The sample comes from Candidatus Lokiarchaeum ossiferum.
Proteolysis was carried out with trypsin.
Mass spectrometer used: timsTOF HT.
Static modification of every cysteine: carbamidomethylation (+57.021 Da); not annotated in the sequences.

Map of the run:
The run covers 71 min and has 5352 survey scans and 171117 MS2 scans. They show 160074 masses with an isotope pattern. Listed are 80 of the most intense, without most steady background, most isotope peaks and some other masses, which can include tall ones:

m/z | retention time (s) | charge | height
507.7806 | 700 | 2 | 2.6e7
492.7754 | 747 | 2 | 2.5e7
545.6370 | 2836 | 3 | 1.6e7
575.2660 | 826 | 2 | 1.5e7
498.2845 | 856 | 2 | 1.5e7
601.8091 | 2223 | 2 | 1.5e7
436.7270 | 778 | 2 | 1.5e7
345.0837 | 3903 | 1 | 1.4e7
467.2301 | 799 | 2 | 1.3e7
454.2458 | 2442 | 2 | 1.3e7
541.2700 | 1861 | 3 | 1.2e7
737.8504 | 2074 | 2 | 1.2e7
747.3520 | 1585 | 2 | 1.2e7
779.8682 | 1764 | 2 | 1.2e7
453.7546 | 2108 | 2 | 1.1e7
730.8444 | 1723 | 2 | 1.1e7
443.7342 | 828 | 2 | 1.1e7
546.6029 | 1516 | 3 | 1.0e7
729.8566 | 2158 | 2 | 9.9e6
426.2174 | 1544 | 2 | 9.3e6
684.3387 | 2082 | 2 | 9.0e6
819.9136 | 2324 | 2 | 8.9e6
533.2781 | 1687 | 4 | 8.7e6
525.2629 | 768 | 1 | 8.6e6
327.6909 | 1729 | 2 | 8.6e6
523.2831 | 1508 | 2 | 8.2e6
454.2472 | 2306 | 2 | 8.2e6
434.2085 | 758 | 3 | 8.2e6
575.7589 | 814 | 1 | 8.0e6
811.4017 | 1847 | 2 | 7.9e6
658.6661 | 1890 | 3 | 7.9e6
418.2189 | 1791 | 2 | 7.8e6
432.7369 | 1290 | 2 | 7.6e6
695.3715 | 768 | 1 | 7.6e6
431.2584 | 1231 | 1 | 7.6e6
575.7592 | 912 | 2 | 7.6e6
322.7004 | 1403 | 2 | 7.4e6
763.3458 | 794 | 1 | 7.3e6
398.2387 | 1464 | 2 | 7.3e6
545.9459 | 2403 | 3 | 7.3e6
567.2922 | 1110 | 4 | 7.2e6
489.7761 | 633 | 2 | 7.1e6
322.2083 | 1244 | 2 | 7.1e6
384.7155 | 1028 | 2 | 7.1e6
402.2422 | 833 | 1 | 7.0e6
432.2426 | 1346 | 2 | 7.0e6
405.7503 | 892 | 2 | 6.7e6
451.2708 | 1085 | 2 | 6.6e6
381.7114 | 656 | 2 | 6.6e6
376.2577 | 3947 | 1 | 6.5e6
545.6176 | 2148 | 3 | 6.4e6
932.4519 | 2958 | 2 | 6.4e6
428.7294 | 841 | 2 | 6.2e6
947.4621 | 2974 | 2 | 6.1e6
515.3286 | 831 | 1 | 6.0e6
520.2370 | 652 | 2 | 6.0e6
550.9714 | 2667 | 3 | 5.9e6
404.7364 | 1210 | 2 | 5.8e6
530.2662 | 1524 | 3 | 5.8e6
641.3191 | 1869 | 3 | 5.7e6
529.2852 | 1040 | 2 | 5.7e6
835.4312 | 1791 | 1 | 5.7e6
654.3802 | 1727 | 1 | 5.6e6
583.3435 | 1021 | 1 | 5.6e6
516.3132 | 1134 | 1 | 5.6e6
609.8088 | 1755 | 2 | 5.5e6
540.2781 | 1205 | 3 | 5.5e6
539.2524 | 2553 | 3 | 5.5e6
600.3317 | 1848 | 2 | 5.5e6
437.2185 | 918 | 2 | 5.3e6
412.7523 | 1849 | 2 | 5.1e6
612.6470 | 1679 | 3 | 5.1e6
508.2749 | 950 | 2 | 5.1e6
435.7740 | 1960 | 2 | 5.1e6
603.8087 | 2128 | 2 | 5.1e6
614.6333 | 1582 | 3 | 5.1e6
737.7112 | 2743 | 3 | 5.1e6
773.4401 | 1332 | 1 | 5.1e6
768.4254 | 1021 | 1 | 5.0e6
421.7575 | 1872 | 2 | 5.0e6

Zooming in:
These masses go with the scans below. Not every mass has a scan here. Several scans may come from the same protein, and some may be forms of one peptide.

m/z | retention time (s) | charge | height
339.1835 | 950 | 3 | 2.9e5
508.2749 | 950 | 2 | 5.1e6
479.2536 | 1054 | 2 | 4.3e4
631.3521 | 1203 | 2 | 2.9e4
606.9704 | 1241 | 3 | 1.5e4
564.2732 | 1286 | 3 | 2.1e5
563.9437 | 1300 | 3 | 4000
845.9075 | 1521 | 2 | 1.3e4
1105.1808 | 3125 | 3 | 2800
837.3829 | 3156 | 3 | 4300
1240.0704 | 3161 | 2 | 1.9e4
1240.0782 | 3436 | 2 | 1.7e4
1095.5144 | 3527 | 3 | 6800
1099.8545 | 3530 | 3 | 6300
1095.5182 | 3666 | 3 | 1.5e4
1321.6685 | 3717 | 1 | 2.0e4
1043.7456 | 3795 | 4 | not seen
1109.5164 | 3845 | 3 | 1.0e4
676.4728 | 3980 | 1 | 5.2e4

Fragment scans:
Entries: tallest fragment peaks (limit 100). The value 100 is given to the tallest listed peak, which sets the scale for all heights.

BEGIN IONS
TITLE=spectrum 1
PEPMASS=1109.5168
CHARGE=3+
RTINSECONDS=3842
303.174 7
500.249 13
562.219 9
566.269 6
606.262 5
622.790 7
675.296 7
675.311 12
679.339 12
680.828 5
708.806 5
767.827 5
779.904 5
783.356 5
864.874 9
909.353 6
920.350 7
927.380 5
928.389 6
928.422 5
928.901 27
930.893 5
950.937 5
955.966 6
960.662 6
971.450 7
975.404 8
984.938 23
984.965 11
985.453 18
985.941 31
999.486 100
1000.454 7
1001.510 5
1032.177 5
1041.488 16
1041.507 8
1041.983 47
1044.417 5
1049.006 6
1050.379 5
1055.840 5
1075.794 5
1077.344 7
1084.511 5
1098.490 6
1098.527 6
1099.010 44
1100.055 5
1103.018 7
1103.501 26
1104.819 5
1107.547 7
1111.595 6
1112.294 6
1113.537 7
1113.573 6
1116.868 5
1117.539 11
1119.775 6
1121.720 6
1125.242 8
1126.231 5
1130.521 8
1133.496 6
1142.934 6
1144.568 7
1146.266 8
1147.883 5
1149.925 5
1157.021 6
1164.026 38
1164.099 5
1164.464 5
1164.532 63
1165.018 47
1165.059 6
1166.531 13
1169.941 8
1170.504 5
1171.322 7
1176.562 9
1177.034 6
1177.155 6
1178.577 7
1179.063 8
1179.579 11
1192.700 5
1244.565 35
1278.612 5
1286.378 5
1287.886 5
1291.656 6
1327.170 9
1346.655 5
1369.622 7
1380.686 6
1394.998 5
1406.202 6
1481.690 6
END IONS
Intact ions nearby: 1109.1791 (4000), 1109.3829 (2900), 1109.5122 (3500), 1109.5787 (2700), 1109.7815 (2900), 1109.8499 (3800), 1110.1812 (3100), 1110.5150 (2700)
Interpreted peaks: 303.174 (y2), 500.249 (y8²⁺), 622.790 (y10²⁺), 675.311 (y5), 679.339 (y11²⁺), 928.901 (b15²⁺), 985.453 (b16²⁺), 999.486 (y8), 1041.983 (b17²⁺), 1099.010 (b18²⁺), 1103.018 (y18-H2O²⁺), 1103.501 (precursor-H2O³⁺), 1130.521 (y9), 1164.532 (b19²⁺), 1244.565 (y10)
Best hit: [Carbamyl]-ADNNFNKEQQNAFYEILNMPNLNEEQR
Estimated confidence: 20%
Other candidates: ADNNFNK[Carbamyl]EQQNAFYEILNMPNLNEEQR [10%]
Localization is not certain.

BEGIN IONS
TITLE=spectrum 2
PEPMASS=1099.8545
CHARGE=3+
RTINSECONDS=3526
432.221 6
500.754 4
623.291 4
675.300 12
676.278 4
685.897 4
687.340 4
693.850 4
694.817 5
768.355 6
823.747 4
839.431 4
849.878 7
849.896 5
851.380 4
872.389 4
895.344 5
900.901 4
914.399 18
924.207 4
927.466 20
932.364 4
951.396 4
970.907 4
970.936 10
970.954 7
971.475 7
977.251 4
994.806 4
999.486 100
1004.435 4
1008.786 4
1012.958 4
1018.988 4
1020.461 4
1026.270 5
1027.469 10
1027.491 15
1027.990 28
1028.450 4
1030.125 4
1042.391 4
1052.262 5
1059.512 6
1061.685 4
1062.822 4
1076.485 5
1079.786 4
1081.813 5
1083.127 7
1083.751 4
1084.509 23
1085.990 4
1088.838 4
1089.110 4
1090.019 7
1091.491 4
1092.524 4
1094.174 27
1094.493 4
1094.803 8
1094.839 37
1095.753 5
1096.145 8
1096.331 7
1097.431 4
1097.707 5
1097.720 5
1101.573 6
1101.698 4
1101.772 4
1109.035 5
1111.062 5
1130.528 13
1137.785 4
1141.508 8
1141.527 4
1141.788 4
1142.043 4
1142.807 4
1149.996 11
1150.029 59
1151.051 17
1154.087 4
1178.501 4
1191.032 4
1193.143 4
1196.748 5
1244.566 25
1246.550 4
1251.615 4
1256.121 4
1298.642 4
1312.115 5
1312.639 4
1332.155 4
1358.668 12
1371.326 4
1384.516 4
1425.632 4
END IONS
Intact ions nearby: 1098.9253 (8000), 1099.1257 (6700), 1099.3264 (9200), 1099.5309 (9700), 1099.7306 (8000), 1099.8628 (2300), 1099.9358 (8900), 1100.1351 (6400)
Interpreted peaks: 432.221 (y3), 675.300 (y5), 676.278 (b6), 694.817 (b12²⁺), 768.355 (b13²⁺), 849.878 (b14²⁺), 914.399 (b15²⁺), 970.936 (b16²⁺), 999.486 (y8), 1018.988 (b17-NH3²⁺), 1027.491 (b17²⁺), 1027.990 (b17²⁺ M+1), 1084.509 (b18²⁺), 1094.174 (precursor-NH3³⁺), 1130.528 (y9), 1141.508 (b19-NH3²⁺), 1150.029 (b19²⁺), 1244.566 (y10), 1246.550 (b21-H2O²⁺), 1312.115 (b22²⁺)
Best hit: ADNNFNK[Methyl]EQQNAFYEILNMPNLNEEQR
Estimated confidence: 20%
Other candidates: ADNNFNKE[Methyl]QQNAFYEILNMPNLNEEQR [15%]
Localization is not certain.

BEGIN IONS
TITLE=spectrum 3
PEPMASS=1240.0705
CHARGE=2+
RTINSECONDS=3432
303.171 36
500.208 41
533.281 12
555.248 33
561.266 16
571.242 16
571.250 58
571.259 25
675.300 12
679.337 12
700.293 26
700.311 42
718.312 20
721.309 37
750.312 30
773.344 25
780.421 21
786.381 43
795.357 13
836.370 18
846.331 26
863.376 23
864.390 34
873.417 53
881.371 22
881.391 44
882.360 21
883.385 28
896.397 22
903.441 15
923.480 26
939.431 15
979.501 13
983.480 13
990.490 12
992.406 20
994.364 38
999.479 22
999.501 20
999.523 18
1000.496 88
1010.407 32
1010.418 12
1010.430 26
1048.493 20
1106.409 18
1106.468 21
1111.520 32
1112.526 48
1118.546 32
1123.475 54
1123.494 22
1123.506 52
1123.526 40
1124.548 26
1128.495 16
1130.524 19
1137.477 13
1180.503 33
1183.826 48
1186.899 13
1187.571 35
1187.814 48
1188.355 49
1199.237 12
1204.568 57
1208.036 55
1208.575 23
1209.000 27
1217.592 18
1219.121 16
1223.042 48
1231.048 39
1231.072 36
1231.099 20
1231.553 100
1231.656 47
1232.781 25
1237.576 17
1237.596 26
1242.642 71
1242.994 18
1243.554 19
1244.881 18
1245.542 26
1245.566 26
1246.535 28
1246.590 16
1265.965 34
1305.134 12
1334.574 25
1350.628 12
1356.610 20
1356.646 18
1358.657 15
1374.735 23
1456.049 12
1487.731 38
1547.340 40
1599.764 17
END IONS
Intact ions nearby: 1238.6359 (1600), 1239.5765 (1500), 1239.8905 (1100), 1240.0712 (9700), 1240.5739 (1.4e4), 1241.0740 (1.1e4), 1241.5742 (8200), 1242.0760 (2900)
Interpreted peaks: 500.208 (b4), 561.266 (y4), 571.250 (b5), 675.300 (y5), 700.311 (b6-H2O), 718.312 (b6), 863.376 (b7-H2O), 881.371 (b7), 992.406 (b8-H2O), 999.479 (y8), 1010.418 (b8), 1106.468 (b9-NH3), 1111.520 (y18²⁺), 1123.506 (b9), 1128.495 (y9-H2O), 1231.048 (precursor-H2O²⁺), 1231.553 (precursor-NH3²⁺), 1243.554 (y10), 1356.610 (y11)
Best hit: EQQNAFYEILN[Ammonia-loss]M[Oxidation]PNLNEEQR
Estimated confidence: 70%
Other candidates: EQQNAFYEILNM[Oxidation]PN[Ammonia-loss]LNEEQR [5%]
Localization is not certain.

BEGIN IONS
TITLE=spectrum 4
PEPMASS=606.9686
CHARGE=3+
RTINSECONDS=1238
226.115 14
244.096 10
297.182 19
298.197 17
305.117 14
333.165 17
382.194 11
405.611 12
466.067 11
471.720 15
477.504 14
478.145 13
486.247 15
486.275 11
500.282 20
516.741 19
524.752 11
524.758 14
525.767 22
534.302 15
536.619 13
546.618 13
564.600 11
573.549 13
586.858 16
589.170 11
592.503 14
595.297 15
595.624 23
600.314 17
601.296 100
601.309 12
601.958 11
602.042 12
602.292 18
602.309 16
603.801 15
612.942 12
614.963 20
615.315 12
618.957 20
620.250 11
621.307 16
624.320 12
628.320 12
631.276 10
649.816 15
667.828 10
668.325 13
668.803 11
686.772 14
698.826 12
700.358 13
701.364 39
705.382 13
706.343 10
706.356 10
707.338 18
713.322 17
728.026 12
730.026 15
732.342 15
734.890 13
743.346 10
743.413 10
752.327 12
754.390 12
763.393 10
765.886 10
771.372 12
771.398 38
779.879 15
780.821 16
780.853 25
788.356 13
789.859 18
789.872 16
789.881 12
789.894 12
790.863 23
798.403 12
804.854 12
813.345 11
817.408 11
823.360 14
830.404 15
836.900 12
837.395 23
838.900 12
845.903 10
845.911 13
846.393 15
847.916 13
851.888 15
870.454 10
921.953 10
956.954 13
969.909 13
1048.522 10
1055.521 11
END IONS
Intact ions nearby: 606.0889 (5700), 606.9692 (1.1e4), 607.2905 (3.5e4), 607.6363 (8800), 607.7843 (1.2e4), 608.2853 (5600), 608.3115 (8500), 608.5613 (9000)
Interpreted peaks: 524.758 (y9²⁺), 534.302 (b10²⁺), 601.296 (precursor-NH3³⁺), 667.828 (y12²⁺), 668.325 (y12²⁺ M+1), 700.358 (b6), 706.343 (b13²⁺), 732.342 (y13²⁺), 752.327 (y6), 771.372 (b14-NH3²⁺), 771.398 (b7), 779.879 (b14²⁺), 780.853 (y14-NH3²⁺), 823.360 (y7), 836.900 (b15²⁺), 837.395 (y15-NH3²⁺), 845.903 (y15²⁺), 1048.522 (y9)
Best hit: KLNESQAPKADNN[Deamidated]FNK
Estimated confidence: 50%
Other candidates: KLNESQAPKADN[Deamidated]NFNK [45%]
Localization is not certain.

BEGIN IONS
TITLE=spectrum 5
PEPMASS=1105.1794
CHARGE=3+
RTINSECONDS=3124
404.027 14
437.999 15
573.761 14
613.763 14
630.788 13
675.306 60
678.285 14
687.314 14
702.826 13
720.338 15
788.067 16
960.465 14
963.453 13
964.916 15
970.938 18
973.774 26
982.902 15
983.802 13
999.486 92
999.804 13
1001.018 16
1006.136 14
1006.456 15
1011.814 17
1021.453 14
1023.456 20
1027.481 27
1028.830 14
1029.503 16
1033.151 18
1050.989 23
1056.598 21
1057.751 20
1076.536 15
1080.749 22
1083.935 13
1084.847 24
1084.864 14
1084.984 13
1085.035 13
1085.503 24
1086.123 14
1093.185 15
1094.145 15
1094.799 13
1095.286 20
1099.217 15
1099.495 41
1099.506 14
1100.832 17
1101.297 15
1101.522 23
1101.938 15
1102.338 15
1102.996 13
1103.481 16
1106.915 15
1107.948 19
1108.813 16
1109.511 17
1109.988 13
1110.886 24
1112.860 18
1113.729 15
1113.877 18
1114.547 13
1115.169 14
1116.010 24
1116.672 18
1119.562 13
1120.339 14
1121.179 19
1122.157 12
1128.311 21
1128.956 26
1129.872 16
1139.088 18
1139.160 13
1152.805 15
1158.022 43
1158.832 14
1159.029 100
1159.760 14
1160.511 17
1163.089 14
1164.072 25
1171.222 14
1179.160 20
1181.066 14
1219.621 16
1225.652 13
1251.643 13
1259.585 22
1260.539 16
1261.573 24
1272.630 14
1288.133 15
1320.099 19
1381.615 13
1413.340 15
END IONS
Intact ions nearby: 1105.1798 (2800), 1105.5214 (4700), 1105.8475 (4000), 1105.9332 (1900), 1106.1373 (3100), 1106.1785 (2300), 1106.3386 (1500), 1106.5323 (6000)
Interpreted peaks: none made
Best hit: no reliable match

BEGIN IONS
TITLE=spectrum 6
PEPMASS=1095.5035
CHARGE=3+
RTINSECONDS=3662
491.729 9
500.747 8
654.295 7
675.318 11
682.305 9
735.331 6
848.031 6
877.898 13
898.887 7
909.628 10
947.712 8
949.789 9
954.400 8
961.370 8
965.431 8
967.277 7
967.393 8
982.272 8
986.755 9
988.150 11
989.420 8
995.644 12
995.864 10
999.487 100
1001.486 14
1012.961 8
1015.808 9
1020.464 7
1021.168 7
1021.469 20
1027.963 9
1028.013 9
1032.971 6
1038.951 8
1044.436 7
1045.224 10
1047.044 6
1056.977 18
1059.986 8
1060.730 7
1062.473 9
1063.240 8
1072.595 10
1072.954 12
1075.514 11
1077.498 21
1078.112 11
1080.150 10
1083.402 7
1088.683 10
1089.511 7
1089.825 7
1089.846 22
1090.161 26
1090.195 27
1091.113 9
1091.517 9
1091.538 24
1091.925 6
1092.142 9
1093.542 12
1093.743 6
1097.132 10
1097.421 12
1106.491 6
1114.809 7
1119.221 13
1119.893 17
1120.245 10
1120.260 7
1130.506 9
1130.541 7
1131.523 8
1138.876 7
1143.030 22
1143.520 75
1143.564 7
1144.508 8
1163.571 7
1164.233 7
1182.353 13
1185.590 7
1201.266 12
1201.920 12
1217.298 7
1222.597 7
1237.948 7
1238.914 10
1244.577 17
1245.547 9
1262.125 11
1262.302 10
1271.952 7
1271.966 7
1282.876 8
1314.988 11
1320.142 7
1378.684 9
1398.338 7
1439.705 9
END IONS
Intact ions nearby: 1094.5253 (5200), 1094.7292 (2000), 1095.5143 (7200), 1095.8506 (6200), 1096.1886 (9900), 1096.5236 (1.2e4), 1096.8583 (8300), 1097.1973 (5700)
Interpreted peaks: none made
Best hit: unknown

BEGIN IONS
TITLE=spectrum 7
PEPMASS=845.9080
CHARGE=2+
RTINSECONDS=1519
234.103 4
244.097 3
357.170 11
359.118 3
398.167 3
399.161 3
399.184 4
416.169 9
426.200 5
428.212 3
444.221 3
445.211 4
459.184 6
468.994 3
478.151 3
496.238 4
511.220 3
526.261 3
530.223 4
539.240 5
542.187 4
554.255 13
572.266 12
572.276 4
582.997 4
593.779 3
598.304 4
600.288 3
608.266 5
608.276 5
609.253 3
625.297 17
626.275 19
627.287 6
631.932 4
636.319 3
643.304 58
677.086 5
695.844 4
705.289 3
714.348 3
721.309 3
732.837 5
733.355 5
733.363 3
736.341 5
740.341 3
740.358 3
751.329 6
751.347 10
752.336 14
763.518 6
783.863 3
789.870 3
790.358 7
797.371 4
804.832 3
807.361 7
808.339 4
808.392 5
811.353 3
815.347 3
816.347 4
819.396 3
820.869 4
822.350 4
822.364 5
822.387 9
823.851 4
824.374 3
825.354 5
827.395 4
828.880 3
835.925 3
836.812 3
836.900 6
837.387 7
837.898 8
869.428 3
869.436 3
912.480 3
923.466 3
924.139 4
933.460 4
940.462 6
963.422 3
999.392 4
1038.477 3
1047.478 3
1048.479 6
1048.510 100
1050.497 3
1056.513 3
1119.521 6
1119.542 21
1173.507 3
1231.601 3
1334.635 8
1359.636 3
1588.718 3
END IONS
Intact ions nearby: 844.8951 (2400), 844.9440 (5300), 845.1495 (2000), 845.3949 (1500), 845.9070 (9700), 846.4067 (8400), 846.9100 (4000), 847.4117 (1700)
Interpreted peaks: none made
Best hit: none found

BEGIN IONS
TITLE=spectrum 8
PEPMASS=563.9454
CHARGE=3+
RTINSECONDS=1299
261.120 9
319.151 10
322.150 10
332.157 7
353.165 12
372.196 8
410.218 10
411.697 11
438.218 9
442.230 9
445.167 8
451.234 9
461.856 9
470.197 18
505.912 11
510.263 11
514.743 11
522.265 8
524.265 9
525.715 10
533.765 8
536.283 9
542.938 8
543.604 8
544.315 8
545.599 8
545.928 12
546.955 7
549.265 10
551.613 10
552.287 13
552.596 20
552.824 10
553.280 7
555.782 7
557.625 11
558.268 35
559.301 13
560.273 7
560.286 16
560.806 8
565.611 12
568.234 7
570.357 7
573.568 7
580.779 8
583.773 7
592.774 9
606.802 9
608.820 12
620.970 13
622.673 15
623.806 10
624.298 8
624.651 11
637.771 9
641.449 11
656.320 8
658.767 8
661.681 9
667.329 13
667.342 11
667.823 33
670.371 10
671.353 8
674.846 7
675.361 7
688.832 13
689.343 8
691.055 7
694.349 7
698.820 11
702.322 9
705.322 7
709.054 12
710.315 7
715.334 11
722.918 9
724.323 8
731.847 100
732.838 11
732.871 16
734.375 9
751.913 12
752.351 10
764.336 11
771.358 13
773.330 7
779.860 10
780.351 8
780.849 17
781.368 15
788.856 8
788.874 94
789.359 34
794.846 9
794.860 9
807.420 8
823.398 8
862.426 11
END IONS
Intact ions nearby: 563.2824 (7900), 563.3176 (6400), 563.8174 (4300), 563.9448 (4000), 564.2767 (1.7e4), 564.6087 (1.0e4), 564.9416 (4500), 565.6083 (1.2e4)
Interpreted peaks: 411.697 (y7²⁺), 522.265 (y4), 524.265 (y9²⁺), 558.268 (precursor-NH3³⁺), 623.806 (y11²⁺), 667.329 (y12²⁺), 715.334 (b13²⁺), 731.847 (y13²⁺), 779.860 (y14-H2O²⁺), 780.351 (y14-NH3²⁺), 788.874 (y14²⁺)
Best hit: LNESQAPKADNNFNK
Estimated confidence: 99%

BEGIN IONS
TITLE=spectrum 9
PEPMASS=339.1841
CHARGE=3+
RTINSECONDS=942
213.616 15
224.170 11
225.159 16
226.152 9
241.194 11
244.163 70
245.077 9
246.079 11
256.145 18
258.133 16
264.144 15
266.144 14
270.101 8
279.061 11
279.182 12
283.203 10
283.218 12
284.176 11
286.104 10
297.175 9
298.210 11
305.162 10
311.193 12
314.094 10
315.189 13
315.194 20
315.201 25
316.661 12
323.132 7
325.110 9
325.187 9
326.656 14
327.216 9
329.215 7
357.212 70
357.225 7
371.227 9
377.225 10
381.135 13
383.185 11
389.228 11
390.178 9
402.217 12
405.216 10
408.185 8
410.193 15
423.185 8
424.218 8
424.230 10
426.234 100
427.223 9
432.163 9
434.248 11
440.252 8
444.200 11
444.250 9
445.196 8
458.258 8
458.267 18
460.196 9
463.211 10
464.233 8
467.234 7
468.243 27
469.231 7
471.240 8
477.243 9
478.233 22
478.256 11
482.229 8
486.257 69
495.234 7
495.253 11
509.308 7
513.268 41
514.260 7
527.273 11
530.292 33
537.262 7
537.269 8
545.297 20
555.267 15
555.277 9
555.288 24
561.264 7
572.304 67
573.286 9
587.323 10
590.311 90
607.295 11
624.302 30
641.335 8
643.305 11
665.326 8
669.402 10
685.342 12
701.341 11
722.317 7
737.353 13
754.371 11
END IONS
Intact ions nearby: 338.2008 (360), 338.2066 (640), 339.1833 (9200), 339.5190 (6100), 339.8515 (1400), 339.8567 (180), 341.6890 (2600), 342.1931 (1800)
Interpreted peaks: 225.159 (b2-NH3), 226.152 (y2-H2O), 244.163 (y2), 315.201 (y3), 329.215 (a3), 357.212 (b3), 426.234 (y4-NH3), 458.258 (a4), 468.243 (b4-H2O), 469.231 (b4-NH3), 486.257 (b4), 513.268 (y5-NH3), 530.292 (y5), 555.277 (b5-H2O), 573.286 (b5), 701.341 (b6), 754.371 (b7-H2O)
Best hit: KLN[Deamidated]ESQAPK
Estimated confidence: 95%

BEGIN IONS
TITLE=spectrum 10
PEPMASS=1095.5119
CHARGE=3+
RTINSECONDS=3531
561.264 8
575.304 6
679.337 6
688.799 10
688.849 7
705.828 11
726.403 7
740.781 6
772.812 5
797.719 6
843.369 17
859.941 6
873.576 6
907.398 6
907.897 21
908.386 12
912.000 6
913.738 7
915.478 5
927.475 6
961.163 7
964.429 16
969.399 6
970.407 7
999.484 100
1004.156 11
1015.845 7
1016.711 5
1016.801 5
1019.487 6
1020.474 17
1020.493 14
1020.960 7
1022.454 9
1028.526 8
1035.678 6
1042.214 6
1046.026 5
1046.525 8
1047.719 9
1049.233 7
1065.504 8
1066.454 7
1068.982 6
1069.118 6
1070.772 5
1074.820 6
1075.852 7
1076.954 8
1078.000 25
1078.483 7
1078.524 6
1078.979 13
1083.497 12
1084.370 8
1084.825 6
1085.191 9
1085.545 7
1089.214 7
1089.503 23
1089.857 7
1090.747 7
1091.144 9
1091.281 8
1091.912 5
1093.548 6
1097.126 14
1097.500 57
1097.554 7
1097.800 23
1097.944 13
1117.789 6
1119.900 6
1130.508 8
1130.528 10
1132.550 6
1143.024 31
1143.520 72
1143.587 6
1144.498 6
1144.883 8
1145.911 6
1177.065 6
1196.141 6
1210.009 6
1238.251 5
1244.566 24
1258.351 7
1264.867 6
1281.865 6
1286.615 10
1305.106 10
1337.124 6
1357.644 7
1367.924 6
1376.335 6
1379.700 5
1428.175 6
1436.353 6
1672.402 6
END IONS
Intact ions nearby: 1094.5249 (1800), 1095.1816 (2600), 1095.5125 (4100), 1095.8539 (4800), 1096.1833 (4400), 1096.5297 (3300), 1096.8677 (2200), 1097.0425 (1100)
Interpreted peaks: 561.264 (y4), 679.337 (y11²⁺), 843.369 (b14²⁺), 907.897 (b15²⁺), 964.429 (b16²⁺), 999.484 (y8), 1020.960 (b17²⁺), 1068.982 (b18-H2O²⁺), 1078.000 (b18²⁺), 1089.503 (precursor-H2O³⁺), 1130.528 (y9), 1143.520 (b19²⁺), 1244.566 (y10), 1305.106 (y21²⁺), 1357.644 (y11)
Best hit: ADNNFNKEQQN[Deamidated]AFYEILNMPNLNEEQR
Estimated confidence: 30%
Other candidates: ADNNFNKEQQ[Deamidated]NAFYEILNMPNLNEEQR [10%]; ADNNFNKEQ[Deamidated]QNAFYEILNMPNLNEEQR [10%]; ADNN[Deamidated]FNKEQQNAFYEILNMPNLNEEQR [10%]
Localization is not certain.

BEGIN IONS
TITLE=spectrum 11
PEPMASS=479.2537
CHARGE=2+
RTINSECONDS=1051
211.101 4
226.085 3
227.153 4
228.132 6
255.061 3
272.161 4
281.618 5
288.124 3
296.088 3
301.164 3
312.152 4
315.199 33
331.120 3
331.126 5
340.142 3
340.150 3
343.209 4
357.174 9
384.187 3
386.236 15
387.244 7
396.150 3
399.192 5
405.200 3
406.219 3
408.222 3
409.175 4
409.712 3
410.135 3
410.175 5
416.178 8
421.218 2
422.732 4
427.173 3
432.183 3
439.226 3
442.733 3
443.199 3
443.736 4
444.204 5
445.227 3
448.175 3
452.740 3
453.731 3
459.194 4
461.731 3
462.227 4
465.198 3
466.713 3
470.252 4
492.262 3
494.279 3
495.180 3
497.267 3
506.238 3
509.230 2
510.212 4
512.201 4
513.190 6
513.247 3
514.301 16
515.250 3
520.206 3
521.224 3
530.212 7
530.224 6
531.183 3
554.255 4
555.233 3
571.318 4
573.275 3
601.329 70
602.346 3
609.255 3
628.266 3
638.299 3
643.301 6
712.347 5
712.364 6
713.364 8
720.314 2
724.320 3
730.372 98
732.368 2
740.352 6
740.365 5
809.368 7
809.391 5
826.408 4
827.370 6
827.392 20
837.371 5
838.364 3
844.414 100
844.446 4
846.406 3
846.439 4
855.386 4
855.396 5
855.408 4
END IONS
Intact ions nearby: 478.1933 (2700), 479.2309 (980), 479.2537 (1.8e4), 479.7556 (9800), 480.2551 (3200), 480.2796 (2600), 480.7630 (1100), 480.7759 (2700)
Interpreted peaks: 228.132 (b2), 301.164 (y6²⁺), 315.199 (y3), 331.120 (int NES), 340.150 (b3-NH3), 357.174 (b3), 384.187 (int SQAP), 386.236 (y4), 427.173 (b4-NH3), 444.204 (b4), 470.252 (precursor-H2O²⁺), 497.267 (y5-NH3), 514.301 (y5), 554.255 (b5-H2O), 555.233 (b5-NH3), 601.329 (y6), 643.301 (b6), 712.364 (y7-H2O), 730.372 (y7), 740.352 (b7), 826.408 (y8-H2O), 827.392 (y8-NH3), 844.414 (y8)
Best hit: LNESQAPKA
Estimated confidence: 99%

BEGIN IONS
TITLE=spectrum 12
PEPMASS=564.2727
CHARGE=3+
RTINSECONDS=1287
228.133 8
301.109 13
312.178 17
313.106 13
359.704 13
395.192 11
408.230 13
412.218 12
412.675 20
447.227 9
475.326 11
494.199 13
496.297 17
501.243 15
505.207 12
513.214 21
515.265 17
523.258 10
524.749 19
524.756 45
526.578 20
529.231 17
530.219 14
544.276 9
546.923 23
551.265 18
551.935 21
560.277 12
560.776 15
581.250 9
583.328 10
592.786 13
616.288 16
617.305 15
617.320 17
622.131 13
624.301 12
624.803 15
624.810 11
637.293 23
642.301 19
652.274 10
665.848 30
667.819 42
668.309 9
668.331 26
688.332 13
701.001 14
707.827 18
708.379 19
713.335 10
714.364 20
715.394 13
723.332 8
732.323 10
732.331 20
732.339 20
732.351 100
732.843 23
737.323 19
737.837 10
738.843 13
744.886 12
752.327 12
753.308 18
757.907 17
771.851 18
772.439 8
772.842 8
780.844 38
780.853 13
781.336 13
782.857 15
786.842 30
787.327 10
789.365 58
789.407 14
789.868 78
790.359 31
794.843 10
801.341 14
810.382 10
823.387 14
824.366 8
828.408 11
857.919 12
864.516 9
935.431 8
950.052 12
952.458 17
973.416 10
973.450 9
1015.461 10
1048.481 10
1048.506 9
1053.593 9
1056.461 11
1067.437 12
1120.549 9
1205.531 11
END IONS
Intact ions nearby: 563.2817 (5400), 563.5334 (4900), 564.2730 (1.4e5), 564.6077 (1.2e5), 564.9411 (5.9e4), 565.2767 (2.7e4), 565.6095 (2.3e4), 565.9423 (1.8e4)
Against scan 8, the neutral mass is about 0.98 Da heavier. Shifted by that mass, divided by the ion's charge: that scan's y4 to 523.258, y9²⁺ to 524.756, y11²⁺ to 624.301, y12²⁺ to 667.819, y13²⁺ to 732.339.
Interpreted peaks: 228.133 (b2), 408.230 (y3), 523.258 (y4), 524.756 (y9²⁺), 526.578 (y14³⁺), 551.265 (y10-H2O²⁺), 560.277 (y10²⁺), 560.776 (y10²⁺ M+1), 624.301 (y11²⁺), 624.803 (y11²⁺ M+1), 637.293 (y5), 642.301 (b12²⁺), 667.819 (y12²⁺), 723.332 (b7-NH3), 732.339 (y13²⁺), 732.843 (y13²⁺ M+1), 752.327 (y6), 772.842 (b14²⁺), 780.853 (y14-NH3²⁺), 789.365 (y14²⁺), 789.868 (y14²⁺ M+1), 1048.506 (y9)
Best hit: LNESQAPKADNN[Deamidated]FNK
Estimated confidence: 80%
Other candidates: LNESQAPKADNNFN[Deamidated]K [10%]; LNESQAPKADN[Deamidated]NFNK [5%]
Localization is not certain.

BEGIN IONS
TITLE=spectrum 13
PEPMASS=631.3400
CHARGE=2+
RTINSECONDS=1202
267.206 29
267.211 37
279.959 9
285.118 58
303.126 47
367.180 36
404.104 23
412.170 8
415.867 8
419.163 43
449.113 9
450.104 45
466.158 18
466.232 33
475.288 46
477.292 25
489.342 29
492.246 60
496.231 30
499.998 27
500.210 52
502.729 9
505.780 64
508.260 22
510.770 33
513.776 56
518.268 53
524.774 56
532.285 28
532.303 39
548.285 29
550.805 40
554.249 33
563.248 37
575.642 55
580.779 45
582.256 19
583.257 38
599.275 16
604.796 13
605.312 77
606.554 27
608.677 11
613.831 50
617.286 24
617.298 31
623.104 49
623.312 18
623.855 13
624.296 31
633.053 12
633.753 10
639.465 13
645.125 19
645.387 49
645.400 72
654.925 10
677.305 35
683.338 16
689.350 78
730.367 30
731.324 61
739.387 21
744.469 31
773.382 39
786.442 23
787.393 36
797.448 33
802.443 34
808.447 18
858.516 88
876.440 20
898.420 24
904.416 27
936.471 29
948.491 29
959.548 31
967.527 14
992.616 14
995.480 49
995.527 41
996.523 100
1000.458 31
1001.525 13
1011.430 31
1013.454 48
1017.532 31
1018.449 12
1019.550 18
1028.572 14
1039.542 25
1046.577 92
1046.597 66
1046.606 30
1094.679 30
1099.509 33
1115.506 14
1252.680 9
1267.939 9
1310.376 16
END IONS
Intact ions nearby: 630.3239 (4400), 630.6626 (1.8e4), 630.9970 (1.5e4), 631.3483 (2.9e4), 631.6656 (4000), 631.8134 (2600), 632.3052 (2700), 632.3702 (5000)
Interpreted peaks: 285.118 (b3-H2O), 303.126 (b3), 475.288 (y4), 500.210 (b5-H2O), 532.303 (y5), 599.275 (b6-H2O), 617.286 (b6), 645.387 (y6), 730.367 (b7), 744.469 (y7), 787.393 (b8), 858.516 (y8), 898.420 (b9-H2O), 959.548 (y9), 1028.572 (y10-H2O), 1046.577 (y10)
Best hit: SQSTNVLGEAKK
Estimated confidence: 99%

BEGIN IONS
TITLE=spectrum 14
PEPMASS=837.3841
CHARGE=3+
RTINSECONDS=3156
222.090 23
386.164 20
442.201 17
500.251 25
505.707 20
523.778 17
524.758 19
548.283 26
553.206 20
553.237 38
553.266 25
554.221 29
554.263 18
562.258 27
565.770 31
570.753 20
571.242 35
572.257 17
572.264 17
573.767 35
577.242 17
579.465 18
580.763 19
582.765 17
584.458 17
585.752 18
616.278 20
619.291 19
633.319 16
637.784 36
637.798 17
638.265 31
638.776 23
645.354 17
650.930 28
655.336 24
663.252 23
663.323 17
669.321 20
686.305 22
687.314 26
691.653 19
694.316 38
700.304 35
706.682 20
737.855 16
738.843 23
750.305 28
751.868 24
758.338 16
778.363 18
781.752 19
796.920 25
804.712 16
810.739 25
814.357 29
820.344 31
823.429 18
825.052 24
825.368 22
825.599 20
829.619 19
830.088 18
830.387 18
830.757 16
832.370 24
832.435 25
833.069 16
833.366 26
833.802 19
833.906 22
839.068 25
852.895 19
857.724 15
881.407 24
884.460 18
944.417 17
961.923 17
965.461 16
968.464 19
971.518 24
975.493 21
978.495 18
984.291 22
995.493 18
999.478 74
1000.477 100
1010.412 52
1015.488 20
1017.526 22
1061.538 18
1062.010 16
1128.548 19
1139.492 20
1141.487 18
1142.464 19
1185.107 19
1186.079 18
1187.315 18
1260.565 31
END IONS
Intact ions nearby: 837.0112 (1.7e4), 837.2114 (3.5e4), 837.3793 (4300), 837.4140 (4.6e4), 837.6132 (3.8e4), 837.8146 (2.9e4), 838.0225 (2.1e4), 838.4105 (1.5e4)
Interpreted peaks: none made
Best hit: unknown

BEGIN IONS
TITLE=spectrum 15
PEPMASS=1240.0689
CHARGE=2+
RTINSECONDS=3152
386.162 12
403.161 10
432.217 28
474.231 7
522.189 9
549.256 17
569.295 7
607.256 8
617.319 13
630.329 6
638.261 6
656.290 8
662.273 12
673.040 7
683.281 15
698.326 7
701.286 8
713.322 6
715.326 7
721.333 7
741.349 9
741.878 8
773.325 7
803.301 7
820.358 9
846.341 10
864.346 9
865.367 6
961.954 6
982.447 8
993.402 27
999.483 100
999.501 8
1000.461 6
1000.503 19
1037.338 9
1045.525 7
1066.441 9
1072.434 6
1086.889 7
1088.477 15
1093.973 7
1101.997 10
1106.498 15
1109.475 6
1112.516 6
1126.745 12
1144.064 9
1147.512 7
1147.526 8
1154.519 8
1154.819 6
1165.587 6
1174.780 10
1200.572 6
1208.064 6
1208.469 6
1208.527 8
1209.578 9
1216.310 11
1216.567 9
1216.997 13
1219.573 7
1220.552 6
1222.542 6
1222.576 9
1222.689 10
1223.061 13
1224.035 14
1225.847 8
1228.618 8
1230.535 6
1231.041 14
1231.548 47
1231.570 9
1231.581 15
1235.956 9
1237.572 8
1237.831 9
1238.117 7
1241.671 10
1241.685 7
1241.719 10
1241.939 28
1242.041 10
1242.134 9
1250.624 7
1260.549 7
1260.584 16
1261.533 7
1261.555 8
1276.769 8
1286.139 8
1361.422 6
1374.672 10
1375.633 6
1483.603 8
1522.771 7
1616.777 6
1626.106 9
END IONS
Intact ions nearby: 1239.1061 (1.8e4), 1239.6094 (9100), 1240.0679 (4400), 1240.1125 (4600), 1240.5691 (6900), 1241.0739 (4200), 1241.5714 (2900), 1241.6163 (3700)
Interpreted peaks: 386.162 (b3), 432.217 (y3), 683.281 (b6-H2O), 701.286 (b6), 846.341 (b7-H2O), 864.346 (b7), 982.447 (y8-NH3), 993.402 (b8), 999.483 (y8), 1088.477 (b9-H2O), 1106.498 (b9), 1208.064 (precursor-CH4SO²⁺), 1219.573 (b10), 1231.041 (precursor-H2O²⁺), 1231.548 (precursor-NH3²⁺), 1260.549 (y10), 1261.555 (y10 M+1)
Best hit: EQQN[Ammonia-loss]AFYEILNM[Oxidation]PNLNEEQR
Estimated confidence: 30%

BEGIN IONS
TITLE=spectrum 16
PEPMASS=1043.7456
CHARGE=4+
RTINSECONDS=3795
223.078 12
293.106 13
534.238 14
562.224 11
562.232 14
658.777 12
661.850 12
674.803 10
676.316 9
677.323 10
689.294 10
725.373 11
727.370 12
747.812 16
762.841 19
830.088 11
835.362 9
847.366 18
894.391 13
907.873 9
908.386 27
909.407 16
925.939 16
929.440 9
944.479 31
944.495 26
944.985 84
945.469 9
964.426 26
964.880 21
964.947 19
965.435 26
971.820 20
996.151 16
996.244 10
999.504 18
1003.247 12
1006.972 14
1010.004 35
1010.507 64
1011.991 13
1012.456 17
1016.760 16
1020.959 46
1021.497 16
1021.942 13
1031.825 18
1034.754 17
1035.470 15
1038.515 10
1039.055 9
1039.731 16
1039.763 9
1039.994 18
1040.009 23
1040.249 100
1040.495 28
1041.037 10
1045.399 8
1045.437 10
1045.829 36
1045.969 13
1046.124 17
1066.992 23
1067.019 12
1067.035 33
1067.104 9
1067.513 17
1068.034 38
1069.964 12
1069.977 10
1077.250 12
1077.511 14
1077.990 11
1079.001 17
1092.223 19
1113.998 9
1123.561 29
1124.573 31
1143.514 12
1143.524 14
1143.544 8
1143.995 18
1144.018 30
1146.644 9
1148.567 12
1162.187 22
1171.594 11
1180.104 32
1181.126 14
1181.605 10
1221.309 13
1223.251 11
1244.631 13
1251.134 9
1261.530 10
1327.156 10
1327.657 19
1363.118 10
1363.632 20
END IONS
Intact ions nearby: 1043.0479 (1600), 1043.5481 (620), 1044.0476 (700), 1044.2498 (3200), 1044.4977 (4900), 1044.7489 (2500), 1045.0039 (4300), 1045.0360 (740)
Interpreted peaks: 562.224 (b5), 725.373 (y12²⁺), 830.088 (y21³⁺), 944.479 (y16²⁺), 1010.004 (y17²⁺), 1010.507 (y17²⁺ M+1), 1067.019 (y18²⁺), 1067.513 (y18²⁺ M+1), 1077.511 (b18²⁺), 1123.561 (y19²⁺), 1171.594 (y20-NH3²⁺), 1180.104 (y20²⁺), 1244.631 (y21²⁺)
Best hit: ADNNFNKEQQNAFYEILNMPNLNEEQRN[Deamidated]GFIQSLK
Estimated confidence: 40%
Other candidates: ADNNFNKEQQNAFYEILNMPNLNEEQRNGFIQ[Deamidated]SLK [5%]
Localization is not certain.

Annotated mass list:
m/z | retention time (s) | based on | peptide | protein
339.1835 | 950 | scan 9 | KLN[Deamidated]ESQAPK | spa of Staphylococcus aureus, a contaminant
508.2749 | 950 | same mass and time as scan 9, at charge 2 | KLN[Deamidated]ESQAPK | spa of Staphylococcus aureus, a contaminant
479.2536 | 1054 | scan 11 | LNESQAPKA | spa of Staphylococcus aureus, a contaminant
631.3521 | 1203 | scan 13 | SQSTNVLGEAKK | spa of Staphylococcus aureus, a contaminant
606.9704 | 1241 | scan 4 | KLNESQAPKADNN[Deamidated]FNK (site uncertain) | spa of Staphylococcus aureus, a contaminant
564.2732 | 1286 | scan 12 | LNESQAPKADNN[Deamidated]FNK (site uncertain) | spa of Staphylococcus aureus, a contaminant
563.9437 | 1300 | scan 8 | LNESQAPKADNNFNK | spa of Staphylococcus aureus, a contaminant
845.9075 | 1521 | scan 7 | not assigned | -
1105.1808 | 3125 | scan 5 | not assigned | -
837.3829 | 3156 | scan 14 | not assigned | -
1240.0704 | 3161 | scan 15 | EQQN[Ammonia-loss]AFYEILNM[Oxidation]PNLNEEQR (only a guess) | spa of Staphylococcus aureus, a contaminant, if the peptide is right
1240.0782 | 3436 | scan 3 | EQQNAFYEILN[Ammonia-loss]M[Oxidation]PNLNEEQR (uncertain) | spa of Staphylococcus aureus, a contaminant, if the peptide is right
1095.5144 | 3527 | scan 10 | ADNNFNKEQQN[Deamidated]AFYEILNMPNLNEEQR (only a guess) | spa of Staphylococcus aureus, a contaminant, if the peptide is right
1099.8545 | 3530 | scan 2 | ADNNFNK[Methyl]EQQNAFYEILNMPNLNEEQR (only a guess) | spa of Staphylococcus aureus, a contaminant, if the peptide is right
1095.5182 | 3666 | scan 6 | not assigned | -
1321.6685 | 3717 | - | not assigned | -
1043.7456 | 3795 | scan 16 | ADNNFNKEQQNAFYEILNMPNLNEEQRN[Deamidated]GFIQSLK (only a guess) | spa of Staphylococcus aureus, a contaminant, if the peptide is right
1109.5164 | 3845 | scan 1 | [Carbamyl]-ADNNFNKEQQNAFYEILNMPNLNEEQR (only a guess) | spa of Staphylococcus aureus, a contaminant, if the peptide is right
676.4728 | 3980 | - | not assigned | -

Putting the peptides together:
- Scans 4, 8, 9, 11, 12 and 13: 5 peptides of Immunoglobulin G-binding protein A (spa, P38507, Staphylococcus aureus), a common contaminant. These scans cover residues 134-160 of its 508 residues. Scans 1, 2, 3, 10, 15 and 16 may belong here too.